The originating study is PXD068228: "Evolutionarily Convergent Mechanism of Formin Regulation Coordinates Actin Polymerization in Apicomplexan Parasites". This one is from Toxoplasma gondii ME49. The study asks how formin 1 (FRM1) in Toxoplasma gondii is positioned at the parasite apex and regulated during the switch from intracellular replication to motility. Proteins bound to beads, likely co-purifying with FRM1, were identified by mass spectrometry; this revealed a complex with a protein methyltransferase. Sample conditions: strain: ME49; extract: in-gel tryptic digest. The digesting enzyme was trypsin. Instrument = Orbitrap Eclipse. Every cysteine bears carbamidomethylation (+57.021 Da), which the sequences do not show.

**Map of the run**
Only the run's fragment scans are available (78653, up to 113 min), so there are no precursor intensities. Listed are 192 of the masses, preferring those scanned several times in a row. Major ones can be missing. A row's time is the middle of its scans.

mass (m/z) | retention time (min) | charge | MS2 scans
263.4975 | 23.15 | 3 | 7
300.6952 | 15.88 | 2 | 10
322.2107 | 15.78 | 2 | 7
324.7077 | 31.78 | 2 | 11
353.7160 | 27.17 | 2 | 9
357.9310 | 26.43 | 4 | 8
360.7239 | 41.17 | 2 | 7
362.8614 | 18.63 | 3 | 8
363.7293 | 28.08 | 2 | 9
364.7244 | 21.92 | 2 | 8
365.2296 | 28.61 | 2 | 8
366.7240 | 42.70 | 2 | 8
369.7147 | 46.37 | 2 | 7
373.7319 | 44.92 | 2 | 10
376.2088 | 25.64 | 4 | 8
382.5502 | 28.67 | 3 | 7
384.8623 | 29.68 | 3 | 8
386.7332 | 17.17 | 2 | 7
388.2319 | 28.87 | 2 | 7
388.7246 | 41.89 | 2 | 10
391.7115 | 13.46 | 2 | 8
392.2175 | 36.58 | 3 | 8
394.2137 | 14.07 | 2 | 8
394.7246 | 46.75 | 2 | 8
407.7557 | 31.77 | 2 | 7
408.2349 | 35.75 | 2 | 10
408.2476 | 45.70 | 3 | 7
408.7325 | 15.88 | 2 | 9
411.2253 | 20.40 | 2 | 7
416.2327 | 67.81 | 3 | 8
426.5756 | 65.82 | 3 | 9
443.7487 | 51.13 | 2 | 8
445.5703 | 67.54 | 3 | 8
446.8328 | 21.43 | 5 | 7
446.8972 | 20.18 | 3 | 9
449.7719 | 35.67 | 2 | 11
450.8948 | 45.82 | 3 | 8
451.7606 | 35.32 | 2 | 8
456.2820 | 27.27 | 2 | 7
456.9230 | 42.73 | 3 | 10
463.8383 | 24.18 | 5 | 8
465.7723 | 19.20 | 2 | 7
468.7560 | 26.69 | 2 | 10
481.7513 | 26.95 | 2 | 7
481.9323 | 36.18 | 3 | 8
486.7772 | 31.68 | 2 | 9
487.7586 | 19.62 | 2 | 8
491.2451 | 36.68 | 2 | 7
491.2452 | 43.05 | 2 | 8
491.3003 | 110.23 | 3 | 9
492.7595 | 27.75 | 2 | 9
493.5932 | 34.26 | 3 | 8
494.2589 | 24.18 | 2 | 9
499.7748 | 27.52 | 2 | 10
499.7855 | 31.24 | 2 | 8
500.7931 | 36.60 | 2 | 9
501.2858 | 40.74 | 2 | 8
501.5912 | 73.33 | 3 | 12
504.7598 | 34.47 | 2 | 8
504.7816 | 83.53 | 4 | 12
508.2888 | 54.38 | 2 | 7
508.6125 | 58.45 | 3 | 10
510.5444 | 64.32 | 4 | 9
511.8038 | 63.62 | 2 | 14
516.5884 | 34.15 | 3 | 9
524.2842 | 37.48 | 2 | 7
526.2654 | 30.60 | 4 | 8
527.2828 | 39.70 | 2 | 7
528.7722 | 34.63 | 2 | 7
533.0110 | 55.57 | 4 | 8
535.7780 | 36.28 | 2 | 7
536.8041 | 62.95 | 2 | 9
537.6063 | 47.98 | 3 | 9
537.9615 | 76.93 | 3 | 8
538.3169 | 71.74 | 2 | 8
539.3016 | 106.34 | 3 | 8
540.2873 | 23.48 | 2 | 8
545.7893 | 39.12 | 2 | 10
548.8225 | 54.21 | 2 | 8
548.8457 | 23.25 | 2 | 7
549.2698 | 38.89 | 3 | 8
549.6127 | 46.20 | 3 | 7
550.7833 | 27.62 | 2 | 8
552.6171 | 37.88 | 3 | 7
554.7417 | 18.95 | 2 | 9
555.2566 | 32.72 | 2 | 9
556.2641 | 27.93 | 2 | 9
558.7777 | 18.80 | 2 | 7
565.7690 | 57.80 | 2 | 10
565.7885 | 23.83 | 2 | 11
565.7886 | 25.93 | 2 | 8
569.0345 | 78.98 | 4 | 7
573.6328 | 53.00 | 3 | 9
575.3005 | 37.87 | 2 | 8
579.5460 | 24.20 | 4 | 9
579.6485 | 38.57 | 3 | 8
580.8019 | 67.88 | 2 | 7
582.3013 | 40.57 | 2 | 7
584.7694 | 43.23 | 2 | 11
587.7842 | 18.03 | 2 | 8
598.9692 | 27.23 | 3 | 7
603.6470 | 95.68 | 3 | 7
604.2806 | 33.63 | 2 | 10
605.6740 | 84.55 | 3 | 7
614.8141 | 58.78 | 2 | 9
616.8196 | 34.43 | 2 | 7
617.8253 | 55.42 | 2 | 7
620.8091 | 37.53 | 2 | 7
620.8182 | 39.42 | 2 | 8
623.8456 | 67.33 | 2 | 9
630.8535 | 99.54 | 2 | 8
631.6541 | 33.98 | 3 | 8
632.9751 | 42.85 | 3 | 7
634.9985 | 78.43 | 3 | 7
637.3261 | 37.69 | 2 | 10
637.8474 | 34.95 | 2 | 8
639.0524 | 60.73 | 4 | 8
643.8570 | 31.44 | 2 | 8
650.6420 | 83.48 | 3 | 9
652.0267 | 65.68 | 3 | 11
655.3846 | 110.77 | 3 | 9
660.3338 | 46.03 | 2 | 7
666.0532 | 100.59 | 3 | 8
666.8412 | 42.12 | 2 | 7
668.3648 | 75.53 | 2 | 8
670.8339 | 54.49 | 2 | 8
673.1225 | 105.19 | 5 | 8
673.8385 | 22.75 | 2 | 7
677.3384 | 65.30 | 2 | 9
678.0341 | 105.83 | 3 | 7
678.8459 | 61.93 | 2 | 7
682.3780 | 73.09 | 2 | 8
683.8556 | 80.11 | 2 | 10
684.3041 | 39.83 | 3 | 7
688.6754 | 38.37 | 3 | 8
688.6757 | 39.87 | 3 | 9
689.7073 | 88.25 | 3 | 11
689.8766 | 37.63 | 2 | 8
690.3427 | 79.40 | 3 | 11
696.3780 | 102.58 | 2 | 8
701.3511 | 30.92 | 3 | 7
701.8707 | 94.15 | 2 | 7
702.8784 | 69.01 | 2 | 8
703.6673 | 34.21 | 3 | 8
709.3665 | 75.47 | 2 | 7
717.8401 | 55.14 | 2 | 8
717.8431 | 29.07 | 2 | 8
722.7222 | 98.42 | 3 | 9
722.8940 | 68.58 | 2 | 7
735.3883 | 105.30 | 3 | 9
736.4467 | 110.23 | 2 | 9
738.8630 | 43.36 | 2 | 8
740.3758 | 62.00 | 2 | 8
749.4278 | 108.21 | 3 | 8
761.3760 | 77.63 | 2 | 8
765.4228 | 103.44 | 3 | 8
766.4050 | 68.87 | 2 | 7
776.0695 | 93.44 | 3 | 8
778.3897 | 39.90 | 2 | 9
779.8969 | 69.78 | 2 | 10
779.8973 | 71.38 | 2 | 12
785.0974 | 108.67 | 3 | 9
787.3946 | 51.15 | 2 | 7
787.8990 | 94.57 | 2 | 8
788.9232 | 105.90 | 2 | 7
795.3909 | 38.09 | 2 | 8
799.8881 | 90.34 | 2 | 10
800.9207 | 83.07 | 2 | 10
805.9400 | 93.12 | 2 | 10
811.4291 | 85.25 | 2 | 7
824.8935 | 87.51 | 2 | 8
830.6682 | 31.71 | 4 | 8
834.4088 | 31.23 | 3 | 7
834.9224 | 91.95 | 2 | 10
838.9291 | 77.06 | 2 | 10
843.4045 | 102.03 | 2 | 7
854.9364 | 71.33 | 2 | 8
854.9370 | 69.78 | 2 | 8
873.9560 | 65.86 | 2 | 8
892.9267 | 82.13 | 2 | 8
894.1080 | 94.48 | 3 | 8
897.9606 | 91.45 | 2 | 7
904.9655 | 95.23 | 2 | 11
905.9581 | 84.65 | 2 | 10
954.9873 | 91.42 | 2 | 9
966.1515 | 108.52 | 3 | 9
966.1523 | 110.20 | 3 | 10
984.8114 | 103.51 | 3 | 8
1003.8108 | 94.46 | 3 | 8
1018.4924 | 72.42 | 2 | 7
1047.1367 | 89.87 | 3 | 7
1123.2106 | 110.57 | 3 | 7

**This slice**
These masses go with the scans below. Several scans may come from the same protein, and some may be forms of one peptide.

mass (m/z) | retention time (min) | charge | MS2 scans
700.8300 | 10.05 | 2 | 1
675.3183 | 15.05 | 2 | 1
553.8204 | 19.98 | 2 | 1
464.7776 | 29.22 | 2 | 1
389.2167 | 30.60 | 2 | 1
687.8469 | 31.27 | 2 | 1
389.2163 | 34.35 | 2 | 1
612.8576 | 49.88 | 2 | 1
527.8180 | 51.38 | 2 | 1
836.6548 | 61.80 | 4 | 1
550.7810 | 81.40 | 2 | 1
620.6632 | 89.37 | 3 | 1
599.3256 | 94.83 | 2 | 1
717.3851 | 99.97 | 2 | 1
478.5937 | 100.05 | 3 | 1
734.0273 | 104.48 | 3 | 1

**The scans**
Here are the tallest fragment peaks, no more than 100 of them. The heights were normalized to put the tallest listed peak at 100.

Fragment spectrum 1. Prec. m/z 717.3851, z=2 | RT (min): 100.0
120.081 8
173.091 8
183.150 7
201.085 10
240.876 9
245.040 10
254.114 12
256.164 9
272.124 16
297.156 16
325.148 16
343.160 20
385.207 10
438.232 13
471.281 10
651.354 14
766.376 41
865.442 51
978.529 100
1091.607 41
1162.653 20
Ranked matches:
1) EAAAILVDEFLSR | confident, 99%
What each peak is:
m/z 651.354: y5
m/z 766.376: y6 +D
m/z 865.442: y7 +V
m/z 978.529: y8 +L
m/z 1091.607: y9 +I
m/z 1162.653: y10 +A
m/z 201.085: b2 +EA
m/z 272.124: b3 +A
m/z 343.160: b4 +A
m/z 254.114: b3-H2O
m/z 325.148: b4-H2O
m/z 438.232: b5-H2O
m/z 173.091: a2
m/z 256.164: AAI internal
m/z 120.081: Imm-F

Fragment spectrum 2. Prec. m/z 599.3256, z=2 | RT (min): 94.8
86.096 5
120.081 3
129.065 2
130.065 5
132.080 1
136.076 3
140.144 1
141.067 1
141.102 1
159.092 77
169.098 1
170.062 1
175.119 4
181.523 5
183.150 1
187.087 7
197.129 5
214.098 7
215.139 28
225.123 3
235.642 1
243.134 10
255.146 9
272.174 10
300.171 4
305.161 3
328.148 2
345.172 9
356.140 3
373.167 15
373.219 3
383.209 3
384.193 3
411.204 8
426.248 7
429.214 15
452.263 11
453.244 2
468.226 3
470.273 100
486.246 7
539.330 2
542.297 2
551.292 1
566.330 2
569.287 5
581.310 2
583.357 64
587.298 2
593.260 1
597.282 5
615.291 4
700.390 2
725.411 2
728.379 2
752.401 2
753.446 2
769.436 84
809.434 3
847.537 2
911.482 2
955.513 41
Ranked matches:
1) ELWWLPTPR | confident, 99%
What each peak is:
m/z 175.119: y1 +R
m/z 272.174: y2 +P
m/z 373.219: y3 +T
m/z 470.273: y4 +P
m/z 235.642: y4++
m/z 583.357: y5 +L
m/z 769.436: y6 +W
m/z 955.513: y7 +W
m/z 243.134: b2 +EL
m/z 429.214: b3 +W
m/z 615.291: b4 +W
m/z 728.379: b5 +L
m/z 255.146: y2-NH3
m/z 452.263: y4-H2O
m/z 453.244: y4-NH3
m/z 566.330: y5-NH3
m/z 225.123: b2-H2O
m/z 411.204: b3-H2O
m/z 597.282: b4-H2O
m/z 215.139: a2
m/z 587.298: a4
m/z 300.171: LW internal
m/z 345.172: WW-CO internal
m/z 373.167: WW internal
m/z 86.096: Imm-L/I
m/z 159.092: Imm-W

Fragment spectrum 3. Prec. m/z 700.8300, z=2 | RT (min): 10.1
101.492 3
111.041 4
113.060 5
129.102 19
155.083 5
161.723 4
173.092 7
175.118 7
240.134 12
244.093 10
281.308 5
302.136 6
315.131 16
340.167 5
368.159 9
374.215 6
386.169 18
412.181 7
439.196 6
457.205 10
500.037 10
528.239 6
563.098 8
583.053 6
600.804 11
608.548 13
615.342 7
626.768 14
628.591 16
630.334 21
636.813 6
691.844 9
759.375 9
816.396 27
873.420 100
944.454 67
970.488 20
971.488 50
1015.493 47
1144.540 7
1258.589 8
Ranked matches:
1) AAGGEAAGGEGAQGAAR | confident, 99%
What each peak is:
m/z 175.118: y1 +R
m/z 374.215: y4 +GAA
m/z 630.334: y7 +GAQ
m/z 759.375: y8 +E
m/z 816.396: y9 +G
m/z 873.420: y10 +G
m/z 944.454: y11 +A
m/z 1015.493: y12 +A
m/z 1144.540: y13 +E
m/z 1258.589: y15 +GG
m/z 386.169: b5
m/z 457.205: b6 +A
m/z 528.239: b7 +A
m/z 368.159: b5-H2O
m/z 439.196: b6-H2O
m/z 244.093: GGE internal
m/z 315.131: AGGE internal

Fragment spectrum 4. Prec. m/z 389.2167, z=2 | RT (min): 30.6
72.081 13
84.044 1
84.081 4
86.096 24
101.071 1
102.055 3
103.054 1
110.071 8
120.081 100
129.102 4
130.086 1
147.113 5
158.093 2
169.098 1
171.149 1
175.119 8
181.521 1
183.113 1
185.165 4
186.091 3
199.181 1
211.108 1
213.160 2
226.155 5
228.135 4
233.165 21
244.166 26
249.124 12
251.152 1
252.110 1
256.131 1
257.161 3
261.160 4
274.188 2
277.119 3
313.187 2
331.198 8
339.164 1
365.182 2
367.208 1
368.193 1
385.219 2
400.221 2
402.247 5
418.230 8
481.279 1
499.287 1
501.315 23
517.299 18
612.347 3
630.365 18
Ranked matches:
1) FIDGGLR | leaning, 80%
What each peak is:
m/z 175.119: y1 +R
m/z 402.247: y4 +GGL
m/z 630.365: y6 +ID
m/z 261.160: b2 +FI
m/z 158.093: y1-NH3
m/z 385.219: y4-NH3
m/z 612.347: y6-H2O
m/z 233.165: a2
m/z 228.135: GGL internal
m/z 86.096: Imm-L/I
m/z 120.081: Imm-F

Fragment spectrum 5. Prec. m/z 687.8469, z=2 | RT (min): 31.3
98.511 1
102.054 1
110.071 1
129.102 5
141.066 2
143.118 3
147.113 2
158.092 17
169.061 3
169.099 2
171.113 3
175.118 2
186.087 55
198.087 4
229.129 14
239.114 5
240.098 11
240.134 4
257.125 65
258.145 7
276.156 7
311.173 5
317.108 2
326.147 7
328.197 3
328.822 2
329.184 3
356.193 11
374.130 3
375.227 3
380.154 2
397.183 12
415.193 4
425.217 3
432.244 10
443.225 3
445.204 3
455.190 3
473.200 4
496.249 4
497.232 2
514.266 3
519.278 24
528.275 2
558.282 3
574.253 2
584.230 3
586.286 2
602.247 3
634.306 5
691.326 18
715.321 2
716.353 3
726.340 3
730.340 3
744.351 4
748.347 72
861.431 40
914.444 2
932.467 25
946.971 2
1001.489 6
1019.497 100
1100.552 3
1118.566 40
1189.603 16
Ranked matches:
1) NAAVSAIGGDSGVEK | confident, 99%
What each peak is:
m/z 147.113: y1 +K
m/z 276.156: y2 +E
m/z 375.227: y3 +V
m/z 432.244: y4 +G
m/z 519.278: y5 +S
m/z 634.306: y6 +D
m/z 691.326: y7 +G
m/z 748.347: y8 +G
m/z 861.431: y9 +I
m/z 932.467: y10 +A
m/z 1019.497: y11 +S
m/z 1118.566: y12 +V
m/z 1189.603: y13 +A
m/z 186.087: b2 +NA
m/z 257.125: b3 +A
m/z 356.193: b4 +V
m/z 443.225: b5 +S
m/z 514.266: b6 +A
m/z 129.102: y1-H2O
m/z 258.145: y2-H2O
m/z 730.340: y8-H2O
m/z 1001.489: y11-H2O
m/z 1100.552: y12-H2O
m/z 169.061: b2-NH3
m/z 239.114: b3-H2O
m/z 240.098: b3-NH3
m/z 425.217: b5-H2O
m/z 496.249: b6-H2O
m/z 497.232: b6-NH3
m/z 158.092: a2
m/z 229.129: a3
m/z 328.197: a4
m/z 143.118: AV-CO internal
m/z 171.113: AV internal
m/z 317.108: GGDS internal
m/z 329.184: AAVS internal
m/z 102.054: Imm-E

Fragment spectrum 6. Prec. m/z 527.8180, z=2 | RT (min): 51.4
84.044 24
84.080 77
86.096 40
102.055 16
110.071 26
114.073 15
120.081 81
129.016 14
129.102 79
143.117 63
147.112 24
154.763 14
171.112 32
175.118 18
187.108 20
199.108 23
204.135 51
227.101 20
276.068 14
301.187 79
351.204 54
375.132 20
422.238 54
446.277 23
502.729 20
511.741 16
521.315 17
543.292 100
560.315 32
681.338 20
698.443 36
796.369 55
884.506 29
Ranked matches:
1) AVSVANIVPGK | fairly confident, 90%
What each peak is:
m/z 147.112: y1 +K
m/z 204.135: y2 +G
m/z 301.187: y3 +P
m/z 884.506: y9
m/z 171.112: b2 +AV
m/z 129.102: y1-H2O
m/z 187.108: y2-NH3
m/z 143.117: a2
m/z 84.080: Imm-K-NH3
m/z 86.096: Imm-L/I

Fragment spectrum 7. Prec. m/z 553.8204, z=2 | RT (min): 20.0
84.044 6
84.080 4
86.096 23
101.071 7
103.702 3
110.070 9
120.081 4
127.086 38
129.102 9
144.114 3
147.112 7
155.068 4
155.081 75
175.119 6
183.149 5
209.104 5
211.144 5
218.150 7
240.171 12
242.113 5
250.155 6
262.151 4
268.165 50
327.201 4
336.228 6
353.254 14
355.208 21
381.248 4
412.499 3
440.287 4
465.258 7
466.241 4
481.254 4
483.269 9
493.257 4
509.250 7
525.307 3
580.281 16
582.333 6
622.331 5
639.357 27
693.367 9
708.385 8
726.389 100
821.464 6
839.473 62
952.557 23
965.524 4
Ranked matches:
1) GPLLSGVQHAK | confident, 99%
What each peak is:
m/z 147.112: y1 +K
m/z 218.150: y2 +A
m/z 355.208: y3 +H
m/z 483.269: y4 +Q
m/z 582.333: y5 +V
m/z 639.357: y6 +G
m/z 726.389: y7 +S
m/z 839.473: y8 +L
m/z 952.557: y9 +L
m/z 155.081: b2 +GP
m/z 268.165: b3 +L
m/z 381.248: b4 +L
m/z 525.307: b6 +SG
m/z 129.102: y1-H2O
m/z 465.258: y4-H2O
m/z 466.241: y4-NH3
m/z 622.331: y6-NH3
m/z 708.385: y7-H2O
m/z 821.464: y8-H2O
m/z 250.155: b3-H2O
m/z 127.086: a2
m/z 240.171: a3
m/z 353.254: a4
m/z 183.149: PL-CO internal
m/z 209.104: HA internal
m/z 211.144: PL internal
m/z 84.044: Imm-Q-NH3
m/z 84.080: Imm-K-NH3
m/z 86.096: Imm-L/I
m/z 101.071: Imm-Q
m/z 110.070: Imm-H

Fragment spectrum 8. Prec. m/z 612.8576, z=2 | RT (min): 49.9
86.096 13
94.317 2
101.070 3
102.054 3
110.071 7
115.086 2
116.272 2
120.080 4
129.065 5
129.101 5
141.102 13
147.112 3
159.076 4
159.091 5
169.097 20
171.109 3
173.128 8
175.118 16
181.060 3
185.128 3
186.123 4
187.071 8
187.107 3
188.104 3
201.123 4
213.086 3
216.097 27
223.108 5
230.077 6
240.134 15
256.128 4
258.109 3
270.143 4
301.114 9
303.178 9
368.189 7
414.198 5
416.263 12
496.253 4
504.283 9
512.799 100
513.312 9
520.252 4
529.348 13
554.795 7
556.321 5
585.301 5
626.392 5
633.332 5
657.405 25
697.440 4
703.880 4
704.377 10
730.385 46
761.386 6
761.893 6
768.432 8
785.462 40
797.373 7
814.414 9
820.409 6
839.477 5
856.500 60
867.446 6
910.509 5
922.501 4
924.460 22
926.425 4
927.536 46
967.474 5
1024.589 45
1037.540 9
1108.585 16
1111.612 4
Ranked matches:
1) LSPAAQQLLQR | confident, 99%
What each peak is:
m/z 175.118: y1 +R
m/z 303.178: y2 +Q
m/z 416.263: y3 +L
m/z 529.348: y4 +L
m/z 657.405: y5 +Q
m/z 785.462: y6 +Q
m/z 856.500: y7 +A
m/z 927.536: y8 +A
m/z 1024.589: y9 +P
m/z 512.799: y9++
m/z 1111.612: y10 +S
m/z 556.321: y10++
m/z 201.123: b2 +LS
m/z 768.432: y6-NH3
m/z 839.477: y7-NH3
m/z 910.509: y8-NH3
m/z 504.283: y9-NH3++
m/z 173.128: a2
m/z 141.102: PA-CO internal
m/z 169.097: PA internal
m/z 240.134: PAA internal
m/z 256.128: SPA internal
m/z 496.253: PAAQQ internal
m/z 86.096: Imm-L/I
m/z 101.070: Imm-Q

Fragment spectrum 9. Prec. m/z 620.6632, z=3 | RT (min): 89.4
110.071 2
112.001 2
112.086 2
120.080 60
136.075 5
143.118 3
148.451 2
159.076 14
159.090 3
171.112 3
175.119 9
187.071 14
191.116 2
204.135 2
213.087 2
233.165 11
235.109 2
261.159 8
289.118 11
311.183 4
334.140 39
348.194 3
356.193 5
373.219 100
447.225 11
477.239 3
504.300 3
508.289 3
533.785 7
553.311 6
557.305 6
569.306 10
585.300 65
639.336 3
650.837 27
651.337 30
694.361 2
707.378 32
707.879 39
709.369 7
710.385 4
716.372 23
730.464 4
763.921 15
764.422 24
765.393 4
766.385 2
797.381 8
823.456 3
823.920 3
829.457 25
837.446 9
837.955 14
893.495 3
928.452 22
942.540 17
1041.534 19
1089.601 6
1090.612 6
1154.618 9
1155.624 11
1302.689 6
Ranked matches:
1) DAFLLYALRPDPDPTR | confident, 99%
What each peak is:
m/z 175.119: y1 +R
m/z 373.219: y3 +PT
m/z 585.300: y5 +PD
m/z 797.381: y7 +PD
m/z 477.239: y8++ +R
m/z 533.785: y9++ +L
m/z 569.306: y10++ +A
m/z 650.837: y11++ +Y
m/z 707.378: y12++ +L
m/z 763.921: y13++ +L
m/z 837.446: y14++ +F
m/z 187.071: b2 +DA
m/z 334.140: b3 +F
m/z 447.225: b4 +L
m/z 356.193: y3-NH3
m/z 159.076: a2
m/z 213.087: PD internal
m/z 233.165: FL-CO internal
m/z 235.109: YA internal
m/z 261.159: FL internal
m/z 348.194: LYA internal
m/z 112.086: Imm-R-NH3
m/z 120.080: Imm-F
m/z 136.075: Imm-Y
m/z 651.337: y11++ isotope
m/z 707.879: y12++ isotope
m/z 764.422: y13++ isotope
m/z 837.955: y14++ isotope

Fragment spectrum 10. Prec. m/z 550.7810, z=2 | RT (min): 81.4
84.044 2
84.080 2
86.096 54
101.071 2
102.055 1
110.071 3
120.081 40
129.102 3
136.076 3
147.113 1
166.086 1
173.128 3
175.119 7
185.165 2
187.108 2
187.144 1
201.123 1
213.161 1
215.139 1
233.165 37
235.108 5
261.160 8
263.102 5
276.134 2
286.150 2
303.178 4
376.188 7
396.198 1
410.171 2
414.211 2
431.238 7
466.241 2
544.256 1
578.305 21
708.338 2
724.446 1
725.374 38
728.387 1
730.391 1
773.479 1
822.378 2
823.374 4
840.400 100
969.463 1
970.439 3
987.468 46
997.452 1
Ranked matches:
1) IFDFFQQR | confident, 99%
What each peak is:
m/z 175.119: y1 +R
m/z 303.178: y2 +Q
m/z 431.238: y3 +Q
m/z 578.305: y4 +F
m/z 725.374: y5 +F
m/z 840.400: y6 +D
m/z 987.468: y7 +F
m/z 261.160: b2 +IF
m/z 376.188: b3 +D
m/z 286.150: y2-NH3
m/z 414.211: y3-NH3
m/z 823.374: y6-NH3
m/z 969.463: y7-H2O
m/z 970.439: y7-NH3
m/z 233.165: a2
m/z 235.108: FD-CO internal
m/z 263.102: FD internal
m/z 276.134: FQ internal
m/z 410.171: FDF internal
m/z 84.044: Imm-Q-NH3
m/z 86.096: Imm-L/I
m/z 101.071: Imm-Q
m/z 120.081: Imm-F

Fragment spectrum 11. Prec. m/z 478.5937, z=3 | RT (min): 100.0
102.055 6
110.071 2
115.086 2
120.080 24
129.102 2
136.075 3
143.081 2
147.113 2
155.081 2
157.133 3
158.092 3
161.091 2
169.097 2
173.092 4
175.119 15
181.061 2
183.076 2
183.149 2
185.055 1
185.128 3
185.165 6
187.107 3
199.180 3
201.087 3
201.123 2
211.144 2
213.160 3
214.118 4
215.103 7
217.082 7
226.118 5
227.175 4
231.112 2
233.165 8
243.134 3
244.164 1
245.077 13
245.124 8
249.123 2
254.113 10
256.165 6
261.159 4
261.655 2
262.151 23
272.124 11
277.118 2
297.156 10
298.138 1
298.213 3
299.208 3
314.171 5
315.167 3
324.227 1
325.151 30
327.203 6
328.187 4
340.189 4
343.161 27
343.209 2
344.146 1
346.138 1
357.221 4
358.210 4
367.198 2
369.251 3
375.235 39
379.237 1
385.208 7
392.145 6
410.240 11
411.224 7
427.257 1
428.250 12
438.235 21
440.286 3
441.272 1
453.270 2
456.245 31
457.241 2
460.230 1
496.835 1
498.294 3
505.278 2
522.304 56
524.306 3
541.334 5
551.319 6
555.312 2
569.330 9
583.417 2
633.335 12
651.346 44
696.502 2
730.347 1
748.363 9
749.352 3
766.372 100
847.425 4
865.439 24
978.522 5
The same neutral mass as scan 1, in a different charge state and at about the same time. The peaks in common include scan 1's b2, b3, b4, y5, y6, y7 and y8.
Ranked matches:
1) EAAAILVDEFLSR | confident, 99%
What each peak is:
m/z 175.119: y1 +R
m/z 262.151: y2 +S
m/z 375.235: y3 +L
m/z 522.304: y4 +F
m/z 261.655: y4++
m/z 651.346: y5 +E
m/z 766.372: y6 +D
m/z 865.439: y7 +V
m/z 978.522: y8 +L
m/z 201.087: b2 +EA
m/z 272.124: b3 +A
m/z 343.161: b4 +A
m/z 456.245: b5 +I
m/z 569.330: b6 +L
m/z 158.092: y1-NH3
m/z 245.124: y2-NH3
m/z 357.221: y3-H2O
m/z 358.210: y3-NH3
m/z 505.278: y4-NH3
m/z 633.335: y5-H2O
m/z 748.363: y6-H2O
m/z 749.352: y6-NH3
m/z 847.425: y7-H2O
m/z 183.076: b2-H2O
m/z 254.113: b3-H2O
m/z 325.151: b4-H2O
m/z 438.235: b5-H2O
m/z 551.319: b6-H2O
m/z 102.055: a1
m/z 173.092: a2
m/z 315.167: a4
m/z 428.250: a5
m/z 541.334: a6
m/z 115.086: AA-CO internal
m/z 143.081: AA internal
m/z 157.133: AI-CO internal
m/z 185.128: AI internal
m/z 185.165: LV-CO internal
m/z 187.107: VD-CO internal
m/z 199.180: IL-CO internal
m/z 201.123: LS internal
m/z 213.160: LV internal
m/z 214.118: AAA internal
m/z 215.103: VD internal
m/z 217.082: DE-CO internal
m/z 227.175: IL internal
m/z 233.165: FL-CO internal
m/z 245.077: DE internal
m/z 249.123: EF-CO internal
m/z 256.165: AAI internal
m/z 261.159: FL internal
m/z 277.118: EF internal
m/z 298.213: AIL internal
m/z 327.203: AAAI internal
m/z 328.187: LVD internal
m/z 344.146: VDE internal
m/z 369.251: AAIL internal
m/z 392.145: DEF internal
m/z 441.272: ILVD internal
m/z 120.080: Imm-F

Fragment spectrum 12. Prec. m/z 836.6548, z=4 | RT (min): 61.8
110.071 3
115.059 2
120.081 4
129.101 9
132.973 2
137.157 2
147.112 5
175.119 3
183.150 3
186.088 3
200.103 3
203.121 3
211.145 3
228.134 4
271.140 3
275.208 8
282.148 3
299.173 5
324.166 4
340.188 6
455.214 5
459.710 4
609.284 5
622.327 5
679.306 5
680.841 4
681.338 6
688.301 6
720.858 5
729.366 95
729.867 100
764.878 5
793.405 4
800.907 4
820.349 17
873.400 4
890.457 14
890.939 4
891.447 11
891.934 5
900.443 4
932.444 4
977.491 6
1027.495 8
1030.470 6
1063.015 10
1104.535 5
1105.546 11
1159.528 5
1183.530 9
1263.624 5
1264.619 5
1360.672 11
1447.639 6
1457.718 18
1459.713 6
Ranked matches:
1) GQEKDDFPLEDTAVQAAAPPSAGASPSASSADKK | fairly confident, 90%
What each peak is:
m/z 147.112: y1 +K
m/z 275.208: y2 +K
m/z 793.405: y8
m/z 890.457: y9 +P
m/z 977.491: y10 +S
m/z 1105.546: y12 +GA
m/z 1263.624: y14 +SA
m/z 1360.672: y15 +P
m/z 680.841: y15++
m/z 1457.718: y16 +P
m/z 729.366: y16++
m/z 764.878: y17++ +A
m/z 186.088: b2 +GQ
m/z 820.349: b7
m/z 1030.470: b9 +PL
m/z 1159.528: b10 +E
m/z 688.301: b12++ +DT
m/z 129.101: y1-H2O
m/z 720.858: y16-NH3++
m/z 890.939: y20-H2O++
m/z 891.447: y20-NH3++
m/z 679.306: b12-H2O++
m/z 183.150: PL-CO internal
m/z 200.103: QA internal
m/z 211.145: PL internal
m/z 228.134: VQ internal
m/z 271.140: QAA internal
m/z 299.173: AVQ internal
m/z 340.188: PLE internal
m/z 455.214: PLED internal
m/z 120.081: Imm-F
m/z 681.338: y15++ isotope
m/z 729.867: y16++ isotope
m/z 1264.619: y14 isotope

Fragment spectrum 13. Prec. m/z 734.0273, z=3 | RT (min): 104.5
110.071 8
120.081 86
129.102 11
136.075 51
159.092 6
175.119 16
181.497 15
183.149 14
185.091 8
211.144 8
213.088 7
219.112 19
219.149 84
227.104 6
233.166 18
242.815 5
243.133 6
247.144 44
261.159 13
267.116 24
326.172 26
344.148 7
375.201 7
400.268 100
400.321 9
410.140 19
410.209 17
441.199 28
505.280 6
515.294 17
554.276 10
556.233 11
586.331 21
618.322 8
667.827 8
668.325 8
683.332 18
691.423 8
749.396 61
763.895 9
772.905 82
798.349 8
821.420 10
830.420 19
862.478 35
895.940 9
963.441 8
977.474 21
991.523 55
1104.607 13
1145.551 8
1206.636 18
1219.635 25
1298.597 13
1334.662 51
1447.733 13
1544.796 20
Ranked matches:
1) FVYMDPLDDLEIYADPKR | confident, 99%
What each peak is:
m/z 175.119: y1 +R
m/z 400.268: y3 +PK
m/z 515.294: y4 +D
m/z 586.331: y5 +A
m/z 749.396: y6 +Y
m/z 375.201: y6++
m/z 862.478: y7 +I
m/z 991.523: y8 +E
m/z 1104.607: y9 +L
m/z 1219.635: y10 +D
m/z 1334.662: y11 +D
m/z 1447.733: y12 +L
m/z 1544.796: y13 +P
m/z 772.905: y13++
m/z 830.420: y14++ +D
m/z 895.940: y15++ +M
m/z 977.474: y16++ +Y
m/z 247.144: b2 +FV
m/z 410.209: b3 +Y
m/z 763.895: y13-H2O++
m/z 219.149: a2
m/z 183.149: PL-CO internal
m/z 185.091: DP-CO internal
m/z 211.144: PL internal
m/z 213.088: DP internal
m/z 243.133: LE internal
m/z 326.172: DPL internal
m/z 344.148: LDD internal
m/z 410.140: YMD internal
m/z 441.199: DPLD internal
m/z 120.081: Imm-F
m/z 136.075: Imm-Y

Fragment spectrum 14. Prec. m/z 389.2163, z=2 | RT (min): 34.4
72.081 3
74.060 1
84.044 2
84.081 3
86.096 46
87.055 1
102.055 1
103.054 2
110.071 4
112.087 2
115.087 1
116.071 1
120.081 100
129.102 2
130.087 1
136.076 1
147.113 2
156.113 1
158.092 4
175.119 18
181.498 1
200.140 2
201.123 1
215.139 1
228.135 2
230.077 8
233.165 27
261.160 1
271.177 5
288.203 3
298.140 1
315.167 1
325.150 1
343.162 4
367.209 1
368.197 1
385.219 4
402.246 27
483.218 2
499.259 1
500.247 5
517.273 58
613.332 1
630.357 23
Ranked matches:
1) FIDGGLR | confident, 99%
What each peak is:
m/z 175.119: y1 +R
m/z 288.203: y2 +L
m/z 402.246: y4 +GG
m/z 517.273: y5 +D
m/z 630.357: y6 +I
m/z 261.160: b2 +FI
m/z 158.092: y1-NH3
m/z 271.177: y2-NH3
m/z 385.219: y4-NH3
m/z 499.259: y5-H2O
m/z 500.247: y5-NH3
m/z 613.332: y6-NH3
m/z 233.165: a2
m/z 228.135: GGL internal
m/z 230.077: DGG internal
m/z 343.162: IDGG internal
m/z 86.096: Imm-L/I
m/z 112.087: Imm-R-NH3
m/z 120.081: Imm-F

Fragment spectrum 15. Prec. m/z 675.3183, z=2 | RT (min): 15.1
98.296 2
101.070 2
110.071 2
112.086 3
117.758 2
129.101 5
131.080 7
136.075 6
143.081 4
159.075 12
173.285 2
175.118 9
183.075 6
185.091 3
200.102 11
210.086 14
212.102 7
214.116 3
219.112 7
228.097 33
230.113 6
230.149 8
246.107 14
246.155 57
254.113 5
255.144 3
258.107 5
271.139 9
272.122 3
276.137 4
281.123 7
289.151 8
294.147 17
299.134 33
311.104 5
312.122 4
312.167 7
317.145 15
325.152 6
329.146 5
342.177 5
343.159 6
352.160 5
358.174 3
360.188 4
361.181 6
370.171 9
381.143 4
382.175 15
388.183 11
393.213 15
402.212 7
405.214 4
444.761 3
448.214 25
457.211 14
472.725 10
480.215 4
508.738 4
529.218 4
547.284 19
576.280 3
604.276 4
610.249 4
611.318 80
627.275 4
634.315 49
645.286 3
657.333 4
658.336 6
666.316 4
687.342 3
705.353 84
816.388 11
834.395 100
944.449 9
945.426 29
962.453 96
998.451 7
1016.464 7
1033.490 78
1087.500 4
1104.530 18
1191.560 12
Ranked matches:
1) ASSAAQEASVSDAR | confident, 99%
What each peak is:
m/z 175.118: y1 +R
m/z 246.155: y2 +A
m/z 361.181: y3 +D
m/z 448.214: y4 +S
m/z 547.284: y5 +V
m/z 634.315: y6 +S
m/z 705.353: y7 +A
m/z 834.395: y8 +E
m/z 962.453: y9 +Q
m/z 1033.490: y10 +A
m/z 1104.530: y11 +A
m/z 1191.560: y12 +S
m/z 159.075: b2 +AS
m/z 246.107: b3 +S
m/z 317.145: b4 +A
m/z 388.183: b5 +A
m/z 645.286: b7 +QE
m/z 687.342: y7-H2O
m/z 816.388: y8-H2O
m/z 944.449: y9-H2O
m/z 945.426: y9-NH3
m/z 472.725: y9-H2O++
m/z 1016.464: y10-NH3
m/z 508.738: y10-NH3++
m/z 1087.500: y11-NH3
m/z 228.097: b3-H2O
m/z 299.134: b4-H2O
m/z 370.171: b5-H2O
m/z 627.275: b7-H2O
m/z 131.080: a2
m/z 289.151: a4
m/z 360.188: a5
m/z 666.316: prec-H2O++
m/z 143.081: AA internal
m/z 200.102: AQ internal
m/z 212.102: SAA-H2O internal
m/z 230.113: SAA internal
m/z 258.107: QE internal
m/z 271.139: AAQ internal
m/z 329.146: AQE internal
m/z 358.174: SAAQ internal
m/z 101.070: Imm-Q
m/z 112.086: Imm-R-NH3

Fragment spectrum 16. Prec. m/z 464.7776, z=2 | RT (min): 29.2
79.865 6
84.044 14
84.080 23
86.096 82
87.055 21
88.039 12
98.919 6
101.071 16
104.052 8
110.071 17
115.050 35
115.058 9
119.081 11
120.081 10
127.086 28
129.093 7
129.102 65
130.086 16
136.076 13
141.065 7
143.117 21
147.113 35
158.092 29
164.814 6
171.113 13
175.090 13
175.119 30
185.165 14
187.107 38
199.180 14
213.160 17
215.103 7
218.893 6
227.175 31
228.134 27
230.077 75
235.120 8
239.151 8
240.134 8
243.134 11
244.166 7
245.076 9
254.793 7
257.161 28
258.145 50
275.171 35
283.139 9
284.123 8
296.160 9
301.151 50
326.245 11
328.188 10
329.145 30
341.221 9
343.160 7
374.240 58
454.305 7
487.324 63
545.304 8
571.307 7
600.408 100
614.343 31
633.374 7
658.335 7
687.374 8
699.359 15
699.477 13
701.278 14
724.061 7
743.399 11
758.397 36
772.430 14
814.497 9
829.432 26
Ranked matches:
1) GGDVIIVQK | confident, 99%
What each peak is:
m/z 147.113: y1 +K
m/z 275.171: y2 +Q
m/z 374.240: y3 +V
m/z 487.324: y4 +I
m/z 244.166: y4++
m/z 600.408: y5 +I
m/z 699.477: y6 +V
m/z 814.497: y7 +D
m/z 115.050: b2 +GG
m/z 230.077: b3 +D
m/z 329.145: b4 +V
m/z 129.102: y1-H2O
m/z 130.086: y1-NH3
m/z 257.161: y2-H2O
m/z 258.145: y2-NH3
m/z 87.055: a2
m/z 301.151: a4
m/z 185.165: VI-CO internal
m/z 187.107: DV-CO internal
m/z 199.180: II-CO internal
m/z 213.160: VI internal
m/z 215.103: DV internal
m/z 227.175: II internal
m/z 228.134: VQ internal
m/z 326.245: VII internal
m/z 328.188: DVI internal
m/z 341.221: IVQ internal
m/z 454.305: IIVQ internal
m/z 84.044: Imm-Q-NH3
m/z 84.080: Imm-K-NH3
m/z 86.096: Imm-L/I
m/z 88.039: Imm-D
m/z 101.071: Imm-Q

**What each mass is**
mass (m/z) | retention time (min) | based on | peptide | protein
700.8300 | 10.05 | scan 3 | AAGGEAAGGEGAQGAAR | RNA pseudouridine synthase superfamily protein (S8EVM2)
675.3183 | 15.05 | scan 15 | ASSAAQEASVSDAR | RNA pseudouridine synthase superfamily protein (S8EVM2)
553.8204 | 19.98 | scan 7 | GPLLSGVQHAK | RNA pseudouridine synthase superfamily protein (S8EVM2)
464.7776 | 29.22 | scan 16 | GGDVIIVQK | RNA pseudouridine synthase superfamily protein (S8EVM2)
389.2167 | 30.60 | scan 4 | FIDGGLR (uncertain) | RNA pseudouridine synthase superfamily protein (S8EVM2), if the peptide is right
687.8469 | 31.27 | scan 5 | NAAVSAIGGDSGVEK | RNA pseudouridine synthase superfamily protein (S8EVM2)
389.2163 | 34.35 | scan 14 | FIDGGLR | RNA pseudouridine synthase superfamily protein (S8EVM2)
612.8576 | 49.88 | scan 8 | LSPAAQQLLQR | RNA pseudouridine synthase superfamily protein (S8EVM2)
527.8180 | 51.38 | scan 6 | AVSVANIVPGK | RNA pseudouridine synthase superfamily protein (S8EVM2)
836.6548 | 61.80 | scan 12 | GQEKDDFPLEDTAVQAAAPPSAGASPSASSADKK | RNA pseudouridine synthase superfamily protein (S8EVM2)
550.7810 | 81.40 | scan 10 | IFDFFQQR | RNA pseudouridine synthase superfamily protein (S8EVM2)
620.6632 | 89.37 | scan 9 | DAFLLYALRPDPDPTR | RNA pseudouridine synthase superfamily protein (S8EVM2)
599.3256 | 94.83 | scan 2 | ELWWLPTPR | RNA pseudouridine synthase superfamily protein (S8EVM2)
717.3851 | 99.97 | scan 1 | EAAAILVDEFLSR | RNA pseudouridine synthase superfamily protein (S8EVM2)
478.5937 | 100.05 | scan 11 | EAAAILVDEFLSR | RNA pseudouridine synthase superfamily protein (S8EVM2)
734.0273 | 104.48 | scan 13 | FVYMDPLDDLEIYADPKR | RNA pseudouridine synthase superfamily protein (S8EVM2)

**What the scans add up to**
- Scans 1, 2, 3, 5, 6, 7, 8, 9, 10, 11, 12, 13, 14, 15 and 16: 14 peptides of RNA pseudouridine synthase superfamily protein (TGME49_306660, S8EVM2). These scans cover residues 3378-3402, 3408-3425, 3581-3589, 3745-3778, 3841-3851, 4014-4024, 4039-4051, 4058-4072, 4214-4227, 4315-4321, 4323-4330, 4557-4573 and 4583-4593 of its 6535 residues. Scan 4 may belong here too.